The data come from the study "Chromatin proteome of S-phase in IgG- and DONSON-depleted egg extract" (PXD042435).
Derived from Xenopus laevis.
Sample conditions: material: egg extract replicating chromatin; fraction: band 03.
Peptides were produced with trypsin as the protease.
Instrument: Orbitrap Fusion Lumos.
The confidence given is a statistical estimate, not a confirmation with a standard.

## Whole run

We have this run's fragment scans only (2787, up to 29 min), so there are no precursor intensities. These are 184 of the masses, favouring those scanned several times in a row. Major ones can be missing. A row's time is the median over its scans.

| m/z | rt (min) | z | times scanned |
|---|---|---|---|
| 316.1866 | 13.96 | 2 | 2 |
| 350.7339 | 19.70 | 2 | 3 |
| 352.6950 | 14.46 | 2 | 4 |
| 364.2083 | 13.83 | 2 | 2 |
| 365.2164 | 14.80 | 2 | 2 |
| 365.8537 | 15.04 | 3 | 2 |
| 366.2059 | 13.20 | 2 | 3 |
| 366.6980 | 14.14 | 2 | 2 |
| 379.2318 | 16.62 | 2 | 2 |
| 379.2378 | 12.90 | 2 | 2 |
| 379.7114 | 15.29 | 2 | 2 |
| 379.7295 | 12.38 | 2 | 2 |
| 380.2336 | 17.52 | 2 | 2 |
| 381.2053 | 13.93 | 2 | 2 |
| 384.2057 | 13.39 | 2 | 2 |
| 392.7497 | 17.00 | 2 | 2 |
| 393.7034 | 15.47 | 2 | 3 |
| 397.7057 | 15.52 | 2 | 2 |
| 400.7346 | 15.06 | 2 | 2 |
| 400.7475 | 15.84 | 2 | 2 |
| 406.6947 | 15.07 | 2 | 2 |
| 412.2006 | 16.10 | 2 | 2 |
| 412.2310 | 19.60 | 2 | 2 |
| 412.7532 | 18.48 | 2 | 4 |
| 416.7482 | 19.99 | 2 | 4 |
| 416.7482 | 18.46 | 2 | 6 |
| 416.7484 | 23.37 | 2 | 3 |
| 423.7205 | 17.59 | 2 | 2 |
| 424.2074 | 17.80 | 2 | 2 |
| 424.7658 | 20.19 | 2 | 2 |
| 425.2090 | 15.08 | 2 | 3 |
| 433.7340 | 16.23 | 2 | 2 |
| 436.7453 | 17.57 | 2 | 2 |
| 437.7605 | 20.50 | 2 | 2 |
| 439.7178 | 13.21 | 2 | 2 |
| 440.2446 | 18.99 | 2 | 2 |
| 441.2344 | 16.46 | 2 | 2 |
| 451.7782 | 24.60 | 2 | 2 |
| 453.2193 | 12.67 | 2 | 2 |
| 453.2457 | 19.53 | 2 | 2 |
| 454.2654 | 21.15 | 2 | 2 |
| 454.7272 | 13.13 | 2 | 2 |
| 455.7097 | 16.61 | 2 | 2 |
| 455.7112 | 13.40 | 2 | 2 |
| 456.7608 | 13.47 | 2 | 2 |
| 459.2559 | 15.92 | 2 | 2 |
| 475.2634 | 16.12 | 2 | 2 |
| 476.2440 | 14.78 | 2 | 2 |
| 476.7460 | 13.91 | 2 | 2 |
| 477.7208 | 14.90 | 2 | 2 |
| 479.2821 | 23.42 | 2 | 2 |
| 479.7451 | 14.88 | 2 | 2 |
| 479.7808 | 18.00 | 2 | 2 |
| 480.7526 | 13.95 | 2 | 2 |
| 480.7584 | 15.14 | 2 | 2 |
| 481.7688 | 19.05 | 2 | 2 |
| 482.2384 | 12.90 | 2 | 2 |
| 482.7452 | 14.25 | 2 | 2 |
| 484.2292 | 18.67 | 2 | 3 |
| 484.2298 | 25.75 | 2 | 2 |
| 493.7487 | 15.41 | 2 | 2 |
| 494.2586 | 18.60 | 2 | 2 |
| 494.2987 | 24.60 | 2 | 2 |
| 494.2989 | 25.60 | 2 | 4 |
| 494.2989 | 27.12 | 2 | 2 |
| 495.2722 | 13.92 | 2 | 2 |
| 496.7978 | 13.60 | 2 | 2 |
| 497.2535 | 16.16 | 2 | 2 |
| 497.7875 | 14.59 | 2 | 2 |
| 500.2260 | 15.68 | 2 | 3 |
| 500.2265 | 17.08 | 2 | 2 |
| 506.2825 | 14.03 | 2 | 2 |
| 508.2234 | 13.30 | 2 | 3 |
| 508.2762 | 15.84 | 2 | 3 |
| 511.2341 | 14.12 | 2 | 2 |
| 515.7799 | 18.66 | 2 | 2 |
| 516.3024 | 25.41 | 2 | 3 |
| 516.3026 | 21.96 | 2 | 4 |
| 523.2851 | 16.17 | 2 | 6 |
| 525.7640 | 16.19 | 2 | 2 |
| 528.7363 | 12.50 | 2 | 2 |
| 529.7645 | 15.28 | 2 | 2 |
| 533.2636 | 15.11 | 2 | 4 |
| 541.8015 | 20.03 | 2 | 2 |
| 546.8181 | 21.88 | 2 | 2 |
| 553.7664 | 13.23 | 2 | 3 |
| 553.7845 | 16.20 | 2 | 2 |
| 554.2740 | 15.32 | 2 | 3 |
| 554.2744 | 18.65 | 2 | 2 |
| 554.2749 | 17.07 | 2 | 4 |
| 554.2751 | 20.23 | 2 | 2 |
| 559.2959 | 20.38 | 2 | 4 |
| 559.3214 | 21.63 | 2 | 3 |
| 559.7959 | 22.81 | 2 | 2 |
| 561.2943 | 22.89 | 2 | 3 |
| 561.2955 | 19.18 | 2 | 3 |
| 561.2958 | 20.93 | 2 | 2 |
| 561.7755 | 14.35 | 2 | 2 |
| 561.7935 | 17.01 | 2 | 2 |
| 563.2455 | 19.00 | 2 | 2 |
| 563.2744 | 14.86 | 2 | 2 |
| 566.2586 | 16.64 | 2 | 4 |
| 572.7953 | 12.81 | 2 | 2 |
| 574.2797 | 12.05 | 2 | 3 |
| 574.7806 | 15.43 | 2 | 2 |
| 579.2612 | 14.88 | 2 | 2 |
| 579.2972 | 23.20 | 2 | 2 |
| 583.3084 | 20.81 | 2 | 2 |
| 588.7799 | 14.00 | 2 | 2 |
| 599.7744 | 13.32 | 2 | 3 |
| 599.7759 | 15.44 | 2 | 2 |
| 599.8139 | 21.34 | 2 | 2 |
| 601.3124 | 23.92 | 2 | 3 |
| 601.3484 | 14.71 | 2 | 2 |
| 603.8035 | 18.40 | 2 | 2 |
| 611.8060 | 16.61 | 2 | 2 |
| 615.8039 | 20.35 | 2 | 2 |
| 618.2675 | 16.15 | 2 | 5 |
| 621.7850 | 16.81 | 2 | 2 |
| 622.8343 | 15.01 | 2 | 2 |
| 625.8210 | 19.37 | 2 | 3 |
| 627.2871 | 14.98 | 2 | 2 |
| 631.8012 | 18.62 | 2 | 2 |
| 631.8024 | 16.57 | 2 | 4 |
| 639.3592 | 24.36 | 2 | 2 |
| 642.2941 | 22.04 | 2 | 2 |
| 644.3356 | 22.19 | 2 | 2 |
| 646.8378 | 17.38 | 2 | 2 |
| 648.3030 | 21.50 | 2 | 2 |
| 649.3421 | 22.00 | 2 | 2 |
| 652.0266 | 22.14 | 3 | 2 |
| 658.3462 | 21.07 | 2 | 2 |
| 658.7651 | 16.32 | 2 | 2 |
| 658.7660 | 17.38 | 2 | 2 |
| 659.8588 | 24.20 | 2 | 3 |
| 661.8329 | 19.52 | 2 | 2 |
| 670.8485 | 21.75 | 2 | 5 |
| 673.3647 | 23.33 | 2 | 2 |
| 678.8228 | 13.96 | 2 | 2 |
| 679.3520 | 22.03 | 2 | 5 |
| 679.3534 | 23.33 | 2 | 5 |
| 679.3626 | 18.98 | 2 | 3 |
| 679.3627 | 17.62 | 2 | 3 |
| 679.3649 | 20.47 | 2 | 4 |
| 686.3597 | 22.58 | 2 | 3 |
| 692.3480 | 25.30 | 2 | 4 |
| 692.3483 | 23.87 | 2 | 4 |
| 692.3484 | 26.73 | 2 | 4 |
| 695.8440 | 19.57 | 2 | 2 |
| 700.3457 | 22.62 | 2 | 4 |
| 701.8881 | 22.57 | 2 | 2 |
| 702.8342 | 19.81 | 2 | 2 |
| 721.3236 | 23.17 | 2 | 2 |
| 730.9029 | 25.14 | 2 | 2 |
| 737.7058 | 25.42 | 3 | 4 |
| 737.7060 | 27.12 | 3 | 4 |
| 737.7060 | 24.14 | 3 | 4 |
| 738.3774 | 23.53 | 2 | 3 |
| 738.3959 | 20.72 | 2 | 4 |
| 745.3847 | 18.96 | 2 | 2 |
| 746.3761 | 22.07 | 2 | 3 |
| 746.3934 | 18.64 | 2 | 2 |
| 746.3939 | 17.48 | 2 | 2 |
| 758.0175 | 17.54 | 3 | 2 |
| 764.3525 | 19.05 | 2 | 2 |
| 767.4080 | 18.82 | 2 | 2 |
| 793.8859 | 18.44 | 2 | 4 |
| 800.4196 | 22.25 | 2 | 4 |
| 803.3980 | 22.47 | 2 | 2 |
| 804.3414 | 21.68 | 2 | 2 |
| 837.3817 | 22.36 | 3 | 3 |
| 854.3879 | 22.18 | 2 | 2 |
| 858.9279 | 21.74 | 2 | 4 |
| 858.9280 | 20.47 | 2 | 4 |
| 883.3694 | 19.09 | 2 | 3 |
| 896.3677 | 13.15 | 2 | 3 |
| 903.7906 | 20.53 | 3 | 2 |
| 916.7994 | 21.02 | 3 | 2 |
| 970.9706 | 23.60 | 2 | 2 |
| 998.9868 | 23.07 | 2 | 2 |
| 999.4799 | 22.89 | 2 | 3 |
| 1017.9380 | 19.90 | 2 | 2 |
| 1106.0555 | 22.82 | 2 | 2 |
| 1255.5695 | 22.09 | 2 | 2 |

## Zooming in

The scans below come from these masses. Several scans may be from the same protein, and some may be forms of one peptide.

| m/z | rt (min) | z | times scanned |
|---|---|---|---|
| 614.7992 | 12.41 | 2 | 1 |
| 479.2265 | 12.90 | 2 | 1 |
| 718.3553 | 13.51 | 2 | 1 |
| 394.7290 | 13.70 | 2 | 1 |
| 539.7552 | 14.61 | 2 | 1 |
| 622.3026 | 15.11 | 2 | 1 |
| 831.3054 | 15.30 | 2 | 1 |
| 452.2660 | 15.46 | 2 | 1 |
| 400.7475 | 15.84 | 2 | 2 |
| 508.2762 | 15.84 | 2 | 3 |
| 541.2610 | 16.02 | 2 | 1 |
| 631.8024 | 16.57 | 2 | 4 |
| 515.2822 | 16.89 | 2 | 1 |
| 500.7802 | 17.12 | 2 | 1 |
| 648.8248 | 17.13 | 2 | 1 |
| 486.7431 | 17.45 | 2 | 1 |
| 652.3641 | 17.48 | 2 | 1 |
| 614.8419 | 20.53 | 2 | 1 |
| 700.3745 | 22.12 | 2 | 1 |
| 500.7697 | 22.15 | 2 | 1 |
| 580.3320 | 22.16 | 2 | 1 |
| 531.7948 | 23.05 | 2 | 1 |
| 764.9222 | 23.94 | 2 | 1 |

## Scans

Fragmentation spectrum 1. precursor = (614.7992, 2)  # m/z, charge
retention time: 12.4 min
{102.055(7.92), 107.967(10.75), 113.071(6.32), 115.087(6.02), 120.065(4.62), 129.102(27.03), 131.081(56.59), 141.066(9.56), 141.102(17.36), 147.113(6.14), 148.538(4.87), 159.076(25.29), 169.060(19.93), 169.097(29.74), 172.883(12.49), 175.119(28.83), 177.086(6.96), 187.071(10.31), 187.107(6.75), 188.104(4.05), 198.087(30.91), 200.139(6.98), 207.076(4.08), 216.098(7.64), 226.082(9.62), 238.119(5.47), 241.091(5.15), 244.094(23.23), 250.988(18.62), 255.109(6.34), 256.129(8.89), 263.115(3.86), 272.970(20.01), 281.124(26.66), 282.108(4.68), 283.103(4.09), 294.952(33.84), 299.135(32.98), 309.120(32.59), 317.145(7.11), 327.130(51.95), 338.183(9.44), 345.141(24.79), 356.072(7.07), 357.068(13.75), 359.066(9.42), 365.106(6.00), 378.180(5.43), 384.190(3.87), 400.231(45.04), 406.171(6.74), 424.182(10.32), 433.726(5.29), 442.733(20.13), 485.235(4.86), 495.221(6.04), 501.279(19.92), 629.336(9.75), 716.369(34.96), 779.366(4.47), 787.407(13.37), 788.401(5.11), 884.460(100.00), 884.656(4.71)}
Assigned peaks: 884.46 -> y8 | 327.13 -> b4-H2O | 400.23 -> y3 | 716.37 -> y6 | 169.10 -> internal PA | 175.12 -> y1 | 159.08 -> a2 | 345.14 -> b4 | 244.09 -> b3 | 442.73 -> y8(2+) | 169.06 -> b2-H2O | 501.28 -> y4 | 141.10 -> internal PA-CO | 787.41 -> y7 | 424.18 -> b5-H2O | 187.07 -> b2 | 629.34 -> y5 | 226.08 -> b3-H2O | 256.13 -> internal GTP | 102.06 -> a1 | 216.10 -> a3 | 317.15 -> a4 | 495.22 -> b6-H2O | 238.12 -> internal GTP-H2O | 433.73 -> y8-H2O(2+) | 485.24 -> internal PASQT | 384.19 -> internal PASQ
Shortlist:
#1 EGGTPASQTPQR (confident)

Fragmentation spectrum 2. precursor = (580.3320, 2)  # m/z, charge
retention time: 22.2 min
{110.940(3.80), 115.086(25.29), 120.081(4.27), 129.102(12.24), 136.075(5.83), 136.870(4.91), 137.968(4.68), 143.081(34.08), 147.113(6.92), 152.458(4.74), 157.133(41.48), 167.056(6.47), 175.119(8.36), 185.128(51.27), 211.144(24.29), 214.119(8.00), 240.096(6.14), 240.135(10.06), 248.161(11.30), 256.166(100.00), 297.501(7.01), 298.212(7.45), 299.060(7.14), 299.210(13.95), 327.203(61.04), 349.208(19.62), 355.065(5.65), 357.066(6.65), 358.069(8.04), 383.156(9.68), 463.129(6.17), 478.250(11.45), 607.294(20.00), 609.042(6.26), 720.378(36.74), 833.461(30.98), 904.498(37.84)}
Assigned peaks: 256.17 -> b3 | 327.20 -> b4 | 185.13 -> internal AI | 157.13 -> internal AI-CO | 904.50 -> y8 | 720.38 -> y6 | 143.08 -> b2 | 833.46 -> y7 | 115.09 -> a2 | 607.29 -> y5 | 349.21 -> y3 | 299.21 -> a4 | 129.10 -> y1-H2O | 478.25 -> y4 | 248.16 -> y2 | 298.21 -> internal IAI | 147.11 -> y1
Shortlist:
#1 AAIAILEETTK (confident)

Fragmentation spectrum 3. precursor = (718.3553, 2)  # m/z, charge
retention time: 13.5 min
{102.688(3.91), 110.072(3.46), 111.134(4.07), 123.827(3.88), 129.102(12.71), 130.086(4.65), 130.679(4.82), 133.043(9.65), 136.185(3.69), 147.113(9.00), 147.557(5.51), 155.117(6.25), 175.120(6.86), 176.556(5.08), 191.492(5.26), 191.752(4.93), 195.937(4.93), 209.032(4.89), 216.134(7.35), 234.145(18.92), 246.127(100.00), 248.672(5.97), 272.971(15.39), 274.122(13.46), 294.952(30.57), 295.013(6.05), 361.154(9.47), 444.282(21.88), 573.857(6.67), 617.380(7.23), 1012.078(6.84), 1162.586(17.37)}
Assigned peaks: 246.13 -> a2 | 444.28 -> y4 | 234.15 -> y2 | 1162.59 -> y10 | 274.12 -> b2 | 129.10 -> y1-H2O | 133.04 -> a1 | 361.15 -> b3 | 147.11 -> y1 | 216.13 -> y2-H2O | 130.09 -> y1-NH3
Shortlist:
#1 C[+57.0215]ISC[+57.0215]QNTKPLSK (probable)

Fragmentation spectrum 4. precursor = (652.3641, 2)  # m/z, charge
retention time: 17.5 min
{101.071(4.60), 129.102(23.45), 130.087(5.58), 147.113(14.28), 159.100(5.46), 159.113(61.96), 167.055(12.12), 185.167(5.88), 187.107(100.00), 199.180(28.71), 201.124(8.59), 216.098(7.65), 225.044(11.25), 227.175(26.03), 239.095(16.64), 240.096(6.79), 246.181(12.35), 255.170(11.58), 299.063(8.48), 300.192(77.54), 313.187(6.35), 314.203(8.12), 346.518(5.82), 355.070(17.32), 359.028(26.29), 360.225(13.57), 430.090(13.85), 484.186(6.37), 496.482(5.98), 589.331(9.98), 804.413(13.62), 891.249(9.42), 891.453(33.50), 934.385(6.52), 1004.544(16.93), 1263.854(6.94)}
Assigned peaks: 187.11 -> b2 | 300.19 -> b3 | 159.11 -> a2 | 891.45 -> y9 | 199.18 -> internal IL-CO | 227.18 -> internal IL | 129.10 -> y1-H2O | 1004.54 -> y10 | 147.11 -> y1 | 804.41 -> y8 | 360.23 -> y3 | 246.18 -> y2 | 589.33 -> y6 | 201.12 -> internal LS | 216.10 -> internal SQ | 130.09 -> y1-NH3 | 101.07 -> Imm-Q
Shortlist:
#1 SVILSSQSAANVK (confident)

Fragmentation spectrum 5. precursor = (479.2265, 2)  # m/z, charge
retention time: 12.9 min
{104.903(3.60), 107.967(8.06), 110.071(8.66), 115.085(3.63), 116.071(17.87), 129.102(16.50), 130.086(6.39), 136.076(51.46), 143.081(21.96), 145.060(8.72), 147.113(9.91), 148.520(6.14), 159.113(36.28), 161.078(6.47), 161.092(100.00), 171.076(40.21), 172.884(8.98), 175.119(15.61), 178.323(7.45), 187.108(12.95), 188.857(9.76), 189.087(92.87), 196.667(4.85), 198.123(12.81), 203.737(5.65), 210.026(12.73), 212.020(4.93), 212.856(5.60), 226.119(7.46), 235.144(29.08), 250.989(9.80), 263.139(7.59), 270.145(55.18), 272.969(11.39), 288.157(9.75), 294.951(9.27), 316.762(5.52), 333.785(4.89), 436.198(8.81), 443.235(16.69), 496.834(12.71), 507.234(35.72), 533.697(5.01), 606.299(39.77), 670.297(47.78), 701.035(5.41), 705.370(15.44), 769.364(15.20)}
Assigned peaks: 161.09 -> a2 | 189.09 -> b2 | 270.15 -> b3-H2O | 136.08 -> Imm-Y | 670.30 -> y5 | 171.08 -> b2-H2O | 606.30 -> y5-CH4SO | 159.11 -> internal SV-CO | 507.23 -> y4 | 235.14 -> internal VY-CO | 443.24 -> y4-CH4SO | 175.12 -> y1 | 705.37 -> y6-CH4SO | 769.36 -> y6 | 187.11 -> internal SV | 288.16 -> b3 | 436.20 -> y3 | 263.14 -> internal VY
Shortlist:
#1 TSVYAM[+15.9949]NR (confident)

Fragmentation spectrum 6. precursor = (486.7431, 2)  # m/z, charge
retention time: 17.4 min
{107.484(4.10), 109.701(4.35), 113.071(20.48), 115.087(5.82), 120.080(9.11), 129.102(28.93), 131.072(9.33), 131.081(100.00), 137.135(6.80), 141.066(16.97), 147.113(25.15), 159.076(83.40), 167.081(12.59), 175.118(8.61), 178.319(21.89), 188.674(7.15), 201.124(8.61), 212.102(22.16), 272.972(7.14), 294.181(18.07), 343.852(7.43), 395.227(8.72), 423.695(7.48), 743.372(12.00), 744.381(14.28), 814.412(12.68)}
Assigned peaks: 131.08 -> a2 | 159.08 -> b2 | 129.10 -> y1-H2O | 147.11 -> y1 | 212.10 -> b3-H2O | 294.18 -> y2 | 141.07 -> b2-H2O | 814.41 -> y7 | 743.37 -> y6 | 120.08 -> Imm-F | 395.23 -> y3
Shortlist:
#1 ASASNFTFK (confident)

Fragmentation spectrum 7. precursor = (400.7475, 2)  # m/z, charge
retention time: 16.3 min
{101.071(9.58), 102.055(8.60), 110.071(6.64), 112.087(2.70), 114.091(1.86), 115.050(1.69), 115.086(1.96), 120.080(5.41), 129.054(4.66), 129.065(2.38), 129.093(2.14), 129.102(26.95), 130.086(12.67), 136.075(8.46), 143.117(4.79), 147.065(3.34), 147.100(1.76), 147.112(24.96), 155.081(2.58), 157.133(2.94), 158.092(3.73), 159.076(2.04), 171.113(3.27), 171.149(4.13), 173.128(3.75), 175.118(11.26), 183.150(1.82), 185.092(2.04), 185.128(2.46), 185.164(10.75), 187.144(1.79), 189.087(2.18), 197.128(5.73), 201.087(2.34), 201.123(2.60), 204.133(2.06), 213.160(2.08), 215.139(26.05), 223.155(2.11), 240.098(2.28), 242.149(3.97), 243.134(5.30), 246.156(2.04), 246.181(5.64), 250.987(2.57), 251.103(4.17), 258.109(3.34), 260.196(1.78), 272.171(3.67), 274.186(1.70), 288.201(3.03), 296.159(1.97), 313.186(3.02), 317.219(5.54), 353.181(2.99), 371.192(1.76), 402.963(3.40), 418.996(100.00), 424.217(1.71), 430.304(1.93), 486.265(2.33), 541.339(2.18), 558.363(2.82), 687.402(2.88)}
Assigned peaks: 129.10 -> y1-H2O | 215.14 -> a2 | 147.11 -> y1 | 130.09 -> y1-NH3 | 101.07 -> Imm-Q | 102.06 -> Imm-E | 246.18 -> y2 | 243.13 -> b2 | 313.19 -> internal QAI | 353.18 -> b3-H2O | 687.40 -> y6 | 558.36 -> y5 | 541.34 -> y5-NH3 | 430.30 -> y4 | 371.19 -> b3 | 424.22 -> b4-H2O
Shortlist:
#1 IEQAIVK (unlikely)
#2 LEQLAVK (unlikely)
The fragments do not clearly separate these candidates.

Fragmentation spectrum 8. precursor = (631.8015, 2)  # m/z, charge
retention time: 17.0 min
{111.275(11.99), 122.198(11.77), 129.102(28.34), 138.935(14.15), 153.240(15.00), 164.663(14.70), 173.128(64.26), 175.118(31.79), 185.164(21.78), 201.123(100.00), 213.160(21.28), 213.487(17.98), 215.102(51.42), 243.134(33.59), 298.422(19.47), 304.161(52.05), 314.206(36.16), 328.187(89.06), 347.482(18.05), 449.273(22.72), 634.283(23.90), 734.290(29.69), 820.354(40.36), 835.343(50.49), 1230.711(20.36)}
Assigned peaks: 328.19 -> b3 | 304.16 -> y2 | 215.10 -> b2 | 835.34 -> y7 | 314.21 -> internal LVT | 175.12 -> y1 | 734.29 -> y6
Shortlist:
#1 VDLVTGEEDER via the M+1 peak (confident)

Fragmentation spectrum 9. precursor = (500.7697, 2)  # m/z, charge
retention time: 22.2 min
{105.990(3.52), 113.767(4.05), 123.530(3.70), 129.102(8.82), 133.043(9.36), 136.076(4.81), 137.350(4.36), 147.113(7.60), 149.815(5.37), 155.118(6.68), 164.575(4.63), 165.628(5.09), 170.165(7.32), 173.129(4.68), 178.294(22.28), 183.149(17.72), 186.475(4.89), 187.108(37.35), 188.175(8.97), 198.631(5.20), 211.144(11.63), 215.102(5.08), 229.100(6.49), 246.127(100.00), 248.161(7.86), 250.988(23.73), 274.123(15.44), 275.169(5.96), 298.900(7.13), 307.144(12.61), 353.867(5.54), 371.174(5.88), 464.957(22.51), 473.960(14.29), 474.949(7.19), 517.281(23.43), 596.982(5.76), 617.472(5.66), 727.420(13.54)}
Assigned peaks: 246.13 -> a2 | 517.28 -> y4 | 274.12 -> b2 | 727.42 -> y6 | 307.14 -> y2 | 133.04 -> a1 | 129.10 -> y1-H2O | 147.11 -> y1 | 371.17 -> b3
Shortlist:
#1 C[+57.0215]LPLPIC[+57.0215]K (probable)

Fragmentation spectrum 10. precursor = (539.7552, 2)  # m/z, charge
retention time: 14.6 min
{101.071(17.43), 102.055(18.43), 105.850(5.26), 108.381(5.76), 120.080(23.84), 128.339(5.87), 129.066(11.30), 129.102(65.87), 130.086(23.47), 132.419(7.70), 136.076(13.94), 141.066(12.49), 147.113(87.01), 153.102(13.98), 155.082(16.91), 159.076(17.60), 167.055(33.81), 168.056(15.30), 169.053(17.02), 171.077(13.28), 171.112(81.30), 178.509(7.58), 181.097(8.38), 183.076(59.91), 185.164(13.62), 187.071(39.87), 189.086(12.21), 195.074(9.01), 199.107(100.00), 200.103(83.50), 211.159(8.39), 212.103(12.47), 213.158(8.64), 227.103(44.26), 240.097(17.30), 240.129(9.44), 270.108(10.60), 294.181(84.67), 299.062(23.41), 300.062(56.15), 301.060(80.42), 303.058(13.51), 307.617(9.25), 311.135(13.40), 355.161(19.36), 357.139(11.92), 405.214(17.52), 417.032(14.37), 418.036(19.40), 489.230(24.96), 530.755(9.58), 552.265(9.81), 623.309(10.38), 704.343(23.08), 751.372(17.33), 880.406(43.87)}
Assigned peaks: 199.11 -> b2 | 147.11 -> y1 | 294.18 -> y2 | 171.11 -> a2 | 129.10 -> y1-H2O | 880.41 -> y7 | 489.23 -> y8(2+) | 120.08 -> Imm-F | 130.09 -> y1-NH3 | 355.16 -> internal PEQ | 102.06 -> Imm-E | 405.21 -> y3-H2O | 101.07 -> Imm-Q | 751.37 -> y6 | 623.31 -> y5 | 552.27 -> y4 | 530.76 -> precursor-H2O(2+) | 181.10 -> b2-H2O
Shortlist:
#1 TPEQAEEFK (confident)

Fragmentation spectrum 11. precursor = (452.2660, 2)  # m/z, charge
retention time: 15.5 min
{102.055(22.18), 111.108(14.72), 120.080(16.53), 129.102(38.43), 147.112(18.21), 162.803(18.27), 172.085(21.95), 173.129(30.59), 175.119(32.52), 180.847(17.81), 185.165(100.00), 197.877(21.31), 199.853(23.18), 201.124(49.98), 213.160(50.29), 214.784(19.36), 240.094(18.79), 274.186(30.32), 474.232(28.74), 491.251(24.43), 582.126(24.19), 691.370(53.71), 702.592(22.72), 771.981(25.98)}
Assigned peaks: no assignments
Shortlist: no peptide assigned

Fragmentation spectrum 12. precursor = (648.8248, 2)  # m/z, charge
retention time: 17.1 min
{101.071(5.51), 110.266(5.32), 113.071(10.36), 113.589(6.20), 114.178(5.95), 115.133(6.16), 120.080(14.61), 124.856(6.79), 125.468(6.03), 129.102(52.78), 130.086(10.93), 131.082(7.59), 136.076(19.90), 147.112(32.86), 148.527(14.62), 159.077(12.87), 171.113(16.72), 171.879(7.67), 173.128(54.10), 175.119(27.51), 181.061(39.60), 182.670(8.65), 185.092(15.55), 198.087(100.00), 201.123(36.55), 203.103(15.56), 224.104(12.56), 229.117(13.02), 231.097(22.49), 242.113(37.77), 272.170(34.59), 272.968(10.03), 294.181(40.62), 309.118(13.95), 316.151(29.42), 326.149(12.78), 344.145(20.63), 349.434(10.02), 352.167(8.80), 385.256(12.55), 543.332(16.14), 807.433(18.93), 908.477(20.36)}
Assigned peaks: 242.11 -> b3-H2O | 272.17 -> y2 | 175.12 -> y1 | 908.48 -> y8 | 136.08 -> Imm-Y | 807.43 -> y7 | 543.33 -> y5 | 159.08 -> b2 | 385.26 -> y3 | 131.08 -> a2
Shortlist:
#1 ASTETTYSALPR (confident)

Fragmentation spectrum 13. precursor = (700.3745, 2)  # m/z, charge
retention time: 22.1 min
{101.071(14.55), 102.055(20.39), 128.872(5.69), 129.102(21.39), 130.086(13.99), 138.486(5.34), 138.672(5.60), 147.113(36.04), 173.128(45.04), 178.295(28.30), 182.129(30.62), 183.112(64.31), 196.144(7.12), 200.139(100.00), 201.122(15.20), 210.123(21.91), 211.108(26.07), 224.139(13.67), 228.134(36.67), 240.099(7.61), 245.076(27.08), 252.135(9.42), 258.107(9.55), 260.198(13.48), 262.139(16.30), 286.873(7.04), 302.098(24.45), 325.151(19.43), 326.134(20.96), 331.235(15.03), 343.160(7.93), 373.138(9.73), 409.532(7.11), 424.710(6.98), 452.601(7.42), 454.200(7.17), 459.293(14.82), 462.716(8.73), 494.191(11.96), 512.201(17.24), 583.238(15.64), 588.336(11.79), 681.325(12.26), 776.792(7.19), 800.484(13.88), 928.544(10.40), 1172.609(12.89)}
Assigned peaks: 200.14 -> a2 | 228.13 -> b2 | 147.11 -> y1 | 245.08 -> internal DE | 211.11 -> b2-NH3 | 302.10 -> internal DEG | 210.12 -> b2-H2O | 129.10 -> y1-H2O | 326.13 -> b3-NH3 | 102.06 -> Imm-E | 325.15 -> b3-H2O | 512.20 -> b5-NH3 | 583.24 -> b6-NH3 | 331.24 -> y3 | 459.29 -> y4 | 101.07 -> a1 | 130.09 -> y1-NH3 | 800.48 -> y7 | 260.20 -> y2 | 1172.61 -> y11 | 681.33 -> b7-H2O | 588.34 -> y5 | 928.54 -> y9 | 373.14 -> internal DEGA | 258.11 -> internal EQ | 343.16 -> b3 | 240.10 -> internal EQ-H2O | 454.20 -> b4-H2O
Shortlist:
#1 QVDEGAVLEQAIK (confident)

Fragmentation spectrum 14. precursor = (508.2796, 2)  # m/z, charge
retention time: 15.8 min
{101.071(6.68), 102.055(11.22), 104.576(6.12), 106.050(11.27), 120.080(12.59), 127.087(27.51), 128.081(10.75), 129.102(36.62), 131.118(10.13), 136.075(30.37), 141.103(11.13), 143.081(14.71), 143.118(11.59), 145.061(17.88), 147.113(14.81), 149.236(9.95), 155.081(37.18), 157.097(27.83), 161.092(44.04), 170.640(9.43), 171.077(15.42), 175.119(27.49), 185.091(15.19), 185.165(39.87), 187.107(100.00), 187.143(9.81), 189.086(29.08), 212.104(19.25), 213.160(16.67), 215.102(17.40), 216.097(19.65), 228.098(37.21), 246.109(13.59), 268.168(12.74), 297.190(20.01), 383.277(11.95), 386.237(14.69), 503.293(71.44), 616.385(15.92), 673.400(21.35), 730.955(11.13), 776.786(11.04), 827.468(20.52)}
Assigned peaks: 503.29 -> y5 | 161.09 -> a2 | 228.10 -> b3-H2O | 189.09 -> b2 | 175.12 -> y1 | 673.40 -> y7 | 827.47 -> y9 | 212.10 -> internal GPG | 616.39 -> y6 | 171.08 -> b2-H2O | 246.11 -> b3 | 268.17 -> internal PGL
Shortlist:
#1 TSGPGLGTAVR (confident)

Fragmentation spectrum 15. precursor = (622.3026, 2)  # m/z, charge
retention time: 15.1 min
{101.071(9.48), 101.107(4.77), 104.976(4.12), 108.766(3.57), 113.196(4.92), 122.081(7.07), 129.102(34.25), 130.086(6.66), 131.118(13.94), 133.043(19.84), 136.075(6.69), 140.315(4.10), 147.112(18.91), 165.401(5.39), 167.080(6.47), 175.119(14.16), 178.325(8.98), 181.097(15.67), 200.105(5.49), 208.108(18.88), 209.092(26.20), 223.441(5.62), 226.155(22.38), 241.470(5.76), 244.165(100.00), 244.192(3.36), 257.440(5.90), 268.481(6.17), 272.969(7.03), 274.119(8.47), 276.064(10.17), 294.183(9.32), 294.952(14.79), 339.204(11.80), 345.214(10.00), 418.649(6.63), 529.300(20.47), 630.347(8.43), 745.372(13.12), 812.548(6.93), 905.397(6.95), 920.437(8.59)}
Assigned peaks: 244.17 -> y2 | 129.10 -> y1-H2O | 209.09 -> b2-NH3 | 226.16 -> y2-H2O | 529.30 -> y5 | 133.04 -> Imm-C(cam) | 147.11 -> y1 | 208.11 -> b2-H2O | 745.37 -> y7 | 339.20 -> b3 | 276.06 -> internal C[+57.0215]D | 345.21 -> y3 | 101.07 -> a1 | 630.35 -> y6 | 905.40 -> y8 | 130.09 -> y1-NH3 | 101.11 -> Imm-K
Shortlist:
#1 QPLC[+57.0215]DTPSTPK (confident)

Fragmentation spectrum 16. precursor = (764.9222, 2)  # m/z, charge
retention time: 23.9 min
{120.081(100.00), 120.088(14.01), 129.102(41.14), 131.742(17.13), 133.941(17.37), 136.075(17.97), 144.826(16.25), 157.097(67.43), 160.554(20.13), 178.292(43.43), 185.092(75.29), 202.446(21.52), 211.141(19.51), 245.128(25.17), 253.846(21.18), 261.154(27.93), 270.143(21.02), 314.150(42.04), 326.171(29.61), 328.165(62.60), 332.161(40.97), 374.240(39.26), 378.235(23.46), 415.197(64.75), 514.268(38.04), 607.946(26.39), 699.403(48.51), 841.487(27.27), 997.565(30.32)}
Assigned peaks: 120.08 -> Imm-F | 185.09 -> b2 | 157.10 -> a2 | 415.20 -> b4-H2O | 699.40 -> y6 | 314.15 -> b3-H2O | 129.10 -> y1-H2O | 332.16 -> b3 | 374.24 -> y3 | 514.27 -> b5-H2O | 997.57 -> y10 | 326.17 -> internal PLD | 261.15 -> y2 | 245.13 -> internal PF
Shortlist:
#1 SPFTVGVAAPLDLNK (confident)

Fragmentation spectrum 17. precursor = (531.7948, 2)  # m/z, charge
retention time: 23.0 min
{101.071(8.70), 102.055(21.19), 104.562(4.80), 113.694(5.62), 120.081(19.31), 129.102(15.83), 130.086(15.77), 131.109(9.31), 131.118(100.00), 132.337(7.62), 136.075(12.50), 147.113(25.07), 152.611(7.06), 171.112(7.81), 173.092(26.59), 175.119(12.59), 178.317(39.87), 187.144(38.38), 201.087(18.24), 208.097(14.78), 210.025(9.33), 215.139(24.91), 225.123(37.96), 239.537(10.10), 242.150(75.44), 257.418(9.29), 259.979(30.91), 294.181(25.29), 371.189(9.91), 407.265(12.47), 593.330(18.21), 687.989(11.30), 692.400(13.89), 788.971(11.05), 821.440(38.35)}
Assigned peaks: 242.15 -> b2 | 821.44 -> y7 | 225.12 -> b2-NH3 | 294.18 -> y2 | 147.11 -> y1 | 102.06 -> Imm-E | 120.08 -> Imm-F | 593.33 -> y5 | 129.10 -> y1-H2O | 130.09 -> y1-NH3 | 692.40 -> y6 | 407.27 -> y3 | 371.19 -> b3 | 101.07 -> Imm-Q
Shortlist:
#1 LQEVADLFK (confident)

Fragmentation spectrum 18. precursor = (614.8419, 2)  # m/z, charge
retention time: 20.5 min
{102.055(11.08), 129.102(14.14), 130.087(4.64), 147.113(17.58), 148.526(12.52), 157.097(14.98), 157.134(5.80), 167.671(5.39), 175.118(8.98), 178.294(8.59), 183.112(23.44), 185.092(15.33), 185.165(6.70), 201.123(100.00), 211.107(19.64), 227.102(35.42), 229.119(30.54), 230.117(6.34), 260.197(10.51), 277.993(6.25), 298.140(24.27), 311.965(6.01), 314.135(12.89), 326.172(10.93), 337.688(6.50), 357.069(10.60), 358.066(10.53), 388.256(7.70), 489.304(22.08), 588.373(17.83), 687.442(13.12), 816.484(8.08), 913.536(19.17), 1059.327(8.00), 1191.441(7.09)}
Assigned peaks: 201.12 -> a2 | 227.10 -> internal PE | 229.12 -> b2 | 298.14 -> b3-H2O | 489.30 -> y4 | 211.11 -> b2-H2O | 913.54 -> y8 | 588.37 -> y5 | 147.11 -> y1 | 185.09 -> internal SP | 157.10 -> internal SP-CO | 129.10 -> y1-H2O | 687.44 -> y6 | 314.14 -> internal SPE | 102.06 -> a1 | 326.17 -> internal PEV | 260.20 -> y2 | 816.48 -> y7 | 388.26 -> y3 | 130.09 -> y1-NH3
Shortlist:
#1 EVSPEVVTQLK (confident)

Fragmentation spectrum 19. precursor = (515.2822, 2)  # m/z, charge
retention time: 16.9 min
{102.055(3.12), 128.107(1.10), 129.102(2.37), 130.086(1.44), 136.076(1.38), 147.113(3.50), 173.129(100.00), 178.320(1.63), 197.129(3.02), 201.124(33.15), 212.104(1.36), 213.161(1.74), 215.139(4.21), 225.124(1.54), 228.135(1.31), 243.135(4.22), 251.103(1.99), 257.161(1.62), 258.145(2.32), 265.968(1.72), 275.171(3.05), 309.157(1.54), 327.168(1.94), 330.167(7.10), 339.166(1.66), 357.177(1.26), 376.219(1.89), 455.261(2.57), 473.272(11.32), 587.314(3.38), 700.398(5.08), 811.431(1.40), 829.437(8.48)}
Assigned peaks: 173.13 -> a2 | 201.12 -> b2 | 473.27 -> y4 | 829.44 -> y7 | 330.17 -> b3 | 700.40 -> y6 | 243.14 -> internal LE | 215.14 -> internal LE-CO | 147.11 -> y1 | 587.31 -> y5 | 102.06 -> Imm-E | 275.17 -> y2 | 455.26 -> y4-H2O | 129.10 -> y1-H2O | 258.15 -> y2-NH3 | 327.17 -> internal PTQ | 376.22 -> y3 | 339.17 -> internal ELN-H2O | 257.16 -> y2-H2O | 309.16 -> internal PTQ-H2O | 225.12 -> internal LE-H2O | 130.09 -> y1-NH3 | 811.43 -> y7-H2O | 212.10 -> internal NP | 228.14 -> y4-H2O(2+) | 357.18 -> internal ELN
Shortlist:
#1 SLELNPTQK (confident)

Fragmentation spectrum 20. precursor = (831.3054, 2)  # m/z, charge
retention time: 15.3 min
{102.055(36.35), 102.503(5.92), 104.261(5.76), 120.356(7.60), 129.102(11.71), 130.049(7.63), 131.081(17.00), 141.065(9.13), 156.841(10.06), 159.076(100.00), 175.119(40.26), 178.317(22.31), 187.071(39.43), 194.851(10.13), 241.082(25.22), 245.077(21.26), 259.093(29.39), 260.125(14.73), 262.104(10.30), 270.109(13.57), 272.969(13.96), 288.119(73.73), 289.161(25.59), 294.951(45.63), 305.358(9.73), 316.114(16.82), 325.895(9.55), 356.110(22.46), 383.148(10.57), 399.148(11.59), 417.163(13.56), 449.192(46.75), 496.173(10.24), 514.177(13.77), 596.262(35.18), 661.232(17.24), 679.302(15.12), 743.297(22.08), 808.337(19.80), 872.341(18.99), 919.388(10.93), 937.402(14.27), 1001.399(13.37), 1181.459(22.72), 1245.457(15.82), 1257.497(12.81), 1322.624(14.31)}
Assigned peaks: 159.08 -> b2 | 288.12 -> b3 | 449.19 -> y3 | 175.12 -> y1 | 187.07 -> internal GE | 102.06 -> Imm-E | 596.26 -> y4 | 259.09 -> internal EE | 289.16 -> y2 | 241.08 -> internal EE-H2O | 1181.46 -> y9-CH4SO | 743.30 -> y5 | 245.08 -> internal ED | 808.34 -> y6-CH4SO | 872.34 -> y6 | 661.23 -> b6 | 131.08 -> a2 | 316.11 -> internal GEE | 1245.46 -> y9 | 679.30 -> y5-CH4SO | 260.13 -> a3 | 514.18 -> b5-H2O | 270.11 -> b3-H2O | 417.16 -> b4 | 399.15 -> b4-H2O | 141.07 -> b2-H2O
Shortlist:
#1 TGEEDEEEM[+15.9949]FC[+57.0215]NR (confident)

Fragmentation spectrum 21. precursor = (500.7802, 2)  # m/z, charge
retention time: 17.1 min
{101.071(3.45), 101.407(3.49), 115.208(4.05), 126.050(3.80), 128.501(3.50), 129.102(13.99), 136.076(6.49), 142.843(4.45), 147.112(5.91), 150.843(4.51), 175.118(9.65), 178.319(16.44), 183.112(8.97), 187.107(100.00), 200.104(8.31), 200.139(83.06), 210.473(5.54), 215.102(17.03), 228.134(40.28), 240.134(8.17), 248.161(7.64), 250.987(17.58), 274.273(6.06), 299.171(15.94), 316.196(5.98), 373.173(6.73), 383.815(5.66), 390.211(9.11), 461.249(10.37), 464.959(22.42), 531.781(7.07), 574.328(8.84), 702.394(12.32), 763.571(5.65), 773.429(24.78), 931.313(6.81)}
Assigned peaks: 200.14 -> a2 | 228.13 -> b2 | 773.43 -> y7 | 299.17 -> b3 | 702.39 -> y6 | 461.25 -> y4 | 175.12 -> y1 | 390.21 -> y3 | 574.33 -> y5 | 200.10 -> internal AQ | 101.07 -> Imm-Q
Shortlist:
#1 NLAQLASQR (confident)

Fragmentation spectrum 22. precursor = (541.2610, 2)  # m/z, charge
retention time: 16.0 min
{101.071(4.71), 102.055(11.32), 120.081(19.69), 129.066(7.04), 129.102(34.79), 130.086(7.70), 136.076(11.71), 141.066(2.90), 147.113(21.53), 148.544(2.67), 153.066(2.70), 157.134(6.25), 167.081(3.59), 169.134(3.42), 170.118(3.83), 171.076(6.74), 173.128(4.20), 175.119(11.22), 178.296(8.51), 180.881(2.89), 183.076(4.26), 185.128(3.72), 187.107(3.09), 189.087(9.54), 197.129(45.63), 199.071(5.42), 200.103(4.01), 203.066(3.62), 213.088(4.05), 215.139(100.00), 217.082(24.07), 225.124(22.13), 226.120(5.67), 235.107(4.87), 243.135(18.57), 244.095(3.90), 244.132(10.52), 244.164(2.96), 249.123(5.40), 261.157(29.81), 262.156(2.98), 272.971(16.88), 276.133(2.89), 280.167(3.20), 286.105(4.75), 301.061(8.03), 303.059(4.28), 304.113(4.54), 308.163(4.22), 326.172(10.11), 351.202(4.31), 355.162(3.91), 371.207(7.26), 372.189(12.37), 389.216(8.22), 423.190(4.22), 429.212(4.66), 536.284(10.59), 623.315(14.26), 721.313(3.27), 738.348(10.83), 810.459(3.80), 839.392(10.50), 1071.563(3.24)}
Assigned peaks: 215.14 -> a2 | 129.10 -> y1-H2O | 261.16 -> y2 | 217.08 -> internal TD | 225.12 -> b2-H2O | 147.11 -> y1 | 120.08 -> Imm-F | 243.14 -> b2 | 623.32 -> y5 | 372.19 -> y3-NH3 | 102.06 -> a1 | 738.35 -> y6 | 536.28 -> y4 | 244.13 -> y2-NH3 | 839.39 -> y7 | 326.17 -> b3-H2O | 189.09 -> internal TD-CO | 389.22 -> y3 | 130.09 -> y1-NH3 | 371.21 -> y3-H2O | 199.07 -> internal TD-H2O | 235.11 -> internal SF | 286.11 -> internal TDS-H2O | 101.07 -> Imm-Q | 304.11 -> internal TDS | 203.07 -> internal DS | 721.31 -> y6-NH3 | 276.13 -> internal FQ
Shortlist:
#1 ELTDSFQNK (confident)

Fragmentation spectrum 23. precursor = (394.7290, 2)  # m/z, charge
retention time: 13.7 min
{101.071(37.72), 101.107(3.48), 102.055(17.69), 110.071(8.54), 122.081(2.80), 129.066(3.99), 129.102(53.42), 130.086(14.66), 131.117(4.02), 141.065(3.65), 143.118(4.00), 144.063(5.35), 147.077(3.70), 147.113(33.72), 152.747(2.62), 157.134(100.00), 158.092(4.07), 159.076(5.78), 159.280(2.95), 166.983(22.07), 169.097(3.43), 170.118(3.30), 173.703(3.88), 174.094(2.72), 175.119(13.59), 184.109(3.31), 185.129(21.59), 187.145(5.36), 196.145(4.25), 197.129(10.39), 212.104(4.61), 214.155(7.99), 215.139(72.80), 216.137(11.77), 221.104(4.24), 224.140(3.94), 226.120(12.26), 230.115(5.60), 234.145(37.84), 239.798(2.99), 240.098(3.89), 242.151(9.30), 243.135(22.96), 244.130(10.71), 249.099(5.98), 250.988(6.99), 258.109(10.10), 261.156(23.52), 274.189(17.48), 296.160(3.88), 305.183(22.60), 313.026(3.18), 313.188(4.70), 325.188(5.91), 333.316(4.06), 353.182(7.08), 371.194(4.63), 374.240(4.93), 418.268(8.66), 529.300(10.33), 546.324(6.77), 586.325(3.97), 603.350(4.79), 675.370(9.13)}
Assigned peaks: 215.14 -> a2 | 129.10 -> y1-H2O | 234.15 -> y2 | 101.07 -> Imm-Q | 147.11 -> y1 | 243.14 -> b2 | 305.18 -> y3 | 102.06 -> Imm-E | 130.09 -> y1-NH3 | 216.14 -> y2-H2O | 529.30 -> y5-NH3 | 675.37 -> y6 | 418.27 -> y4 | 353.18 -> b3-H2O | 546.32 -> y5 | 313.19 -> internal QLA | 371.19 -> b3 | 101.11 -> Imm-K
Shortlist:
#1 LEQLASK (confident)

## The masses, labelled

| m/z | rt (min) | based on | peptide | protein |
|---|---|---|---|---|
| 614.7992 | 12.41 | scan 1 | EGGTPASQTPQR | tcf20.L |
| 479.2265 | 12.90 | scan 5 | TSVYAM[+15.9949]NR | ranbp2.L |
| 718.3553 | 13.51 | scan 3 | C[+57.0215]ISC[+57.0215]QNTKPLSK | ranbp2.L |
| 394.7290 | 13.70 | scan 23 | LEQLASK | a variant or close relative of ranbp2.L |
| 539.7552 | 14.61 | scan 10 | TPEQAEEFK | ranbp2.L |
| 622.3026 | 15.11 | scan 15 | QPLC[+57.0215]DTPSTPK | cabin1.L |
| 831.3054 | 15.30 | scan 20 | TGEEDEEEM[+15.9949]FC[+57.0215]NR | ranbp2.L |
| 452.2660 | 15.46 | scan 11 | no label | - |
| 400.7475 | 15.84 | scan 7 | IEQAIVK (only a guess) | - |
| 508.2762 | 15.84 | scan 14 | TSGPGLGTAVR | flnb.L |
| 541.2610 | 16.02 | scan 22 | ELTDSFQNK | ranbp2.L |
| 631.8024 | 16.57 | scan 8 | VDLVTGEEDER via the M+1 peak | a variant or close relative of ranbp2.L |
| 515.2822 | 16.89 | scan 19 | SLELNPTQK | ranbp2.L |
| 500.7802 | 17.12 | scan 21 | NLAQLASQR | cabin1.L |
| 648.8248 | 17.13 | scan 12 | ASTETTYSALPR | flnb.L |
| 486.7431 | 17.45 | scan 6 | ASASNFTFK | ranbp2.L |
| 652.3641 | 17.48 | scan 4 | SVILSSQSAANVK | cabin1.L |
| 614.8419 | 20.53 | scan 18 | EVSPEVVTQLK | cabin1.L |
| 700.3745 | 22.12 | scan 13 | QVDEGAVLEQAIK | cabin1.L |
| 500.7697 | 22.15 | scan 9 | C[+57.0215]LPLPIC[+57.0215]K | ranbp2.L |
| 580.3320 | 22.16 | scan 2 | AAIAILEETTK | ranbp2.L |
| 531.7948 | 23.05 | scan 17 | LQEVADLFK | a variant or close relative of ranbp2.L |
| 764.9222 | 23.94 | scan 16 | SPFTVGVAAPLDLNK | flnb.L |

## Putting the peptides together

- Scans 2, 3, 5, 6, 8, 9, 10, 17, 19, 20, 22 and 23: 12 peptides of Nuclear pore complex protein Nup153 (ranbp2.L, A0A8J1MB46) or of its close relatives.
- Scans 4, 13, 15, 18 and 21: 5 peptides of Calcineurin-binding protein cabin-1 (cabin1.L, A0A1L8I0F0). These scans cover residues 95-103, 1163-1173, 1862-1874, 1887-1897 and 2097-2109 of its 2143 residues.
- Scans 12, 14 and 16: 3 peptides of Filamin-B isoform X1 (flnb.L, A0A8J0TYC4). These scans cover residues 933-947, 1427-1437 and 2527-2538 of its 2633 residues.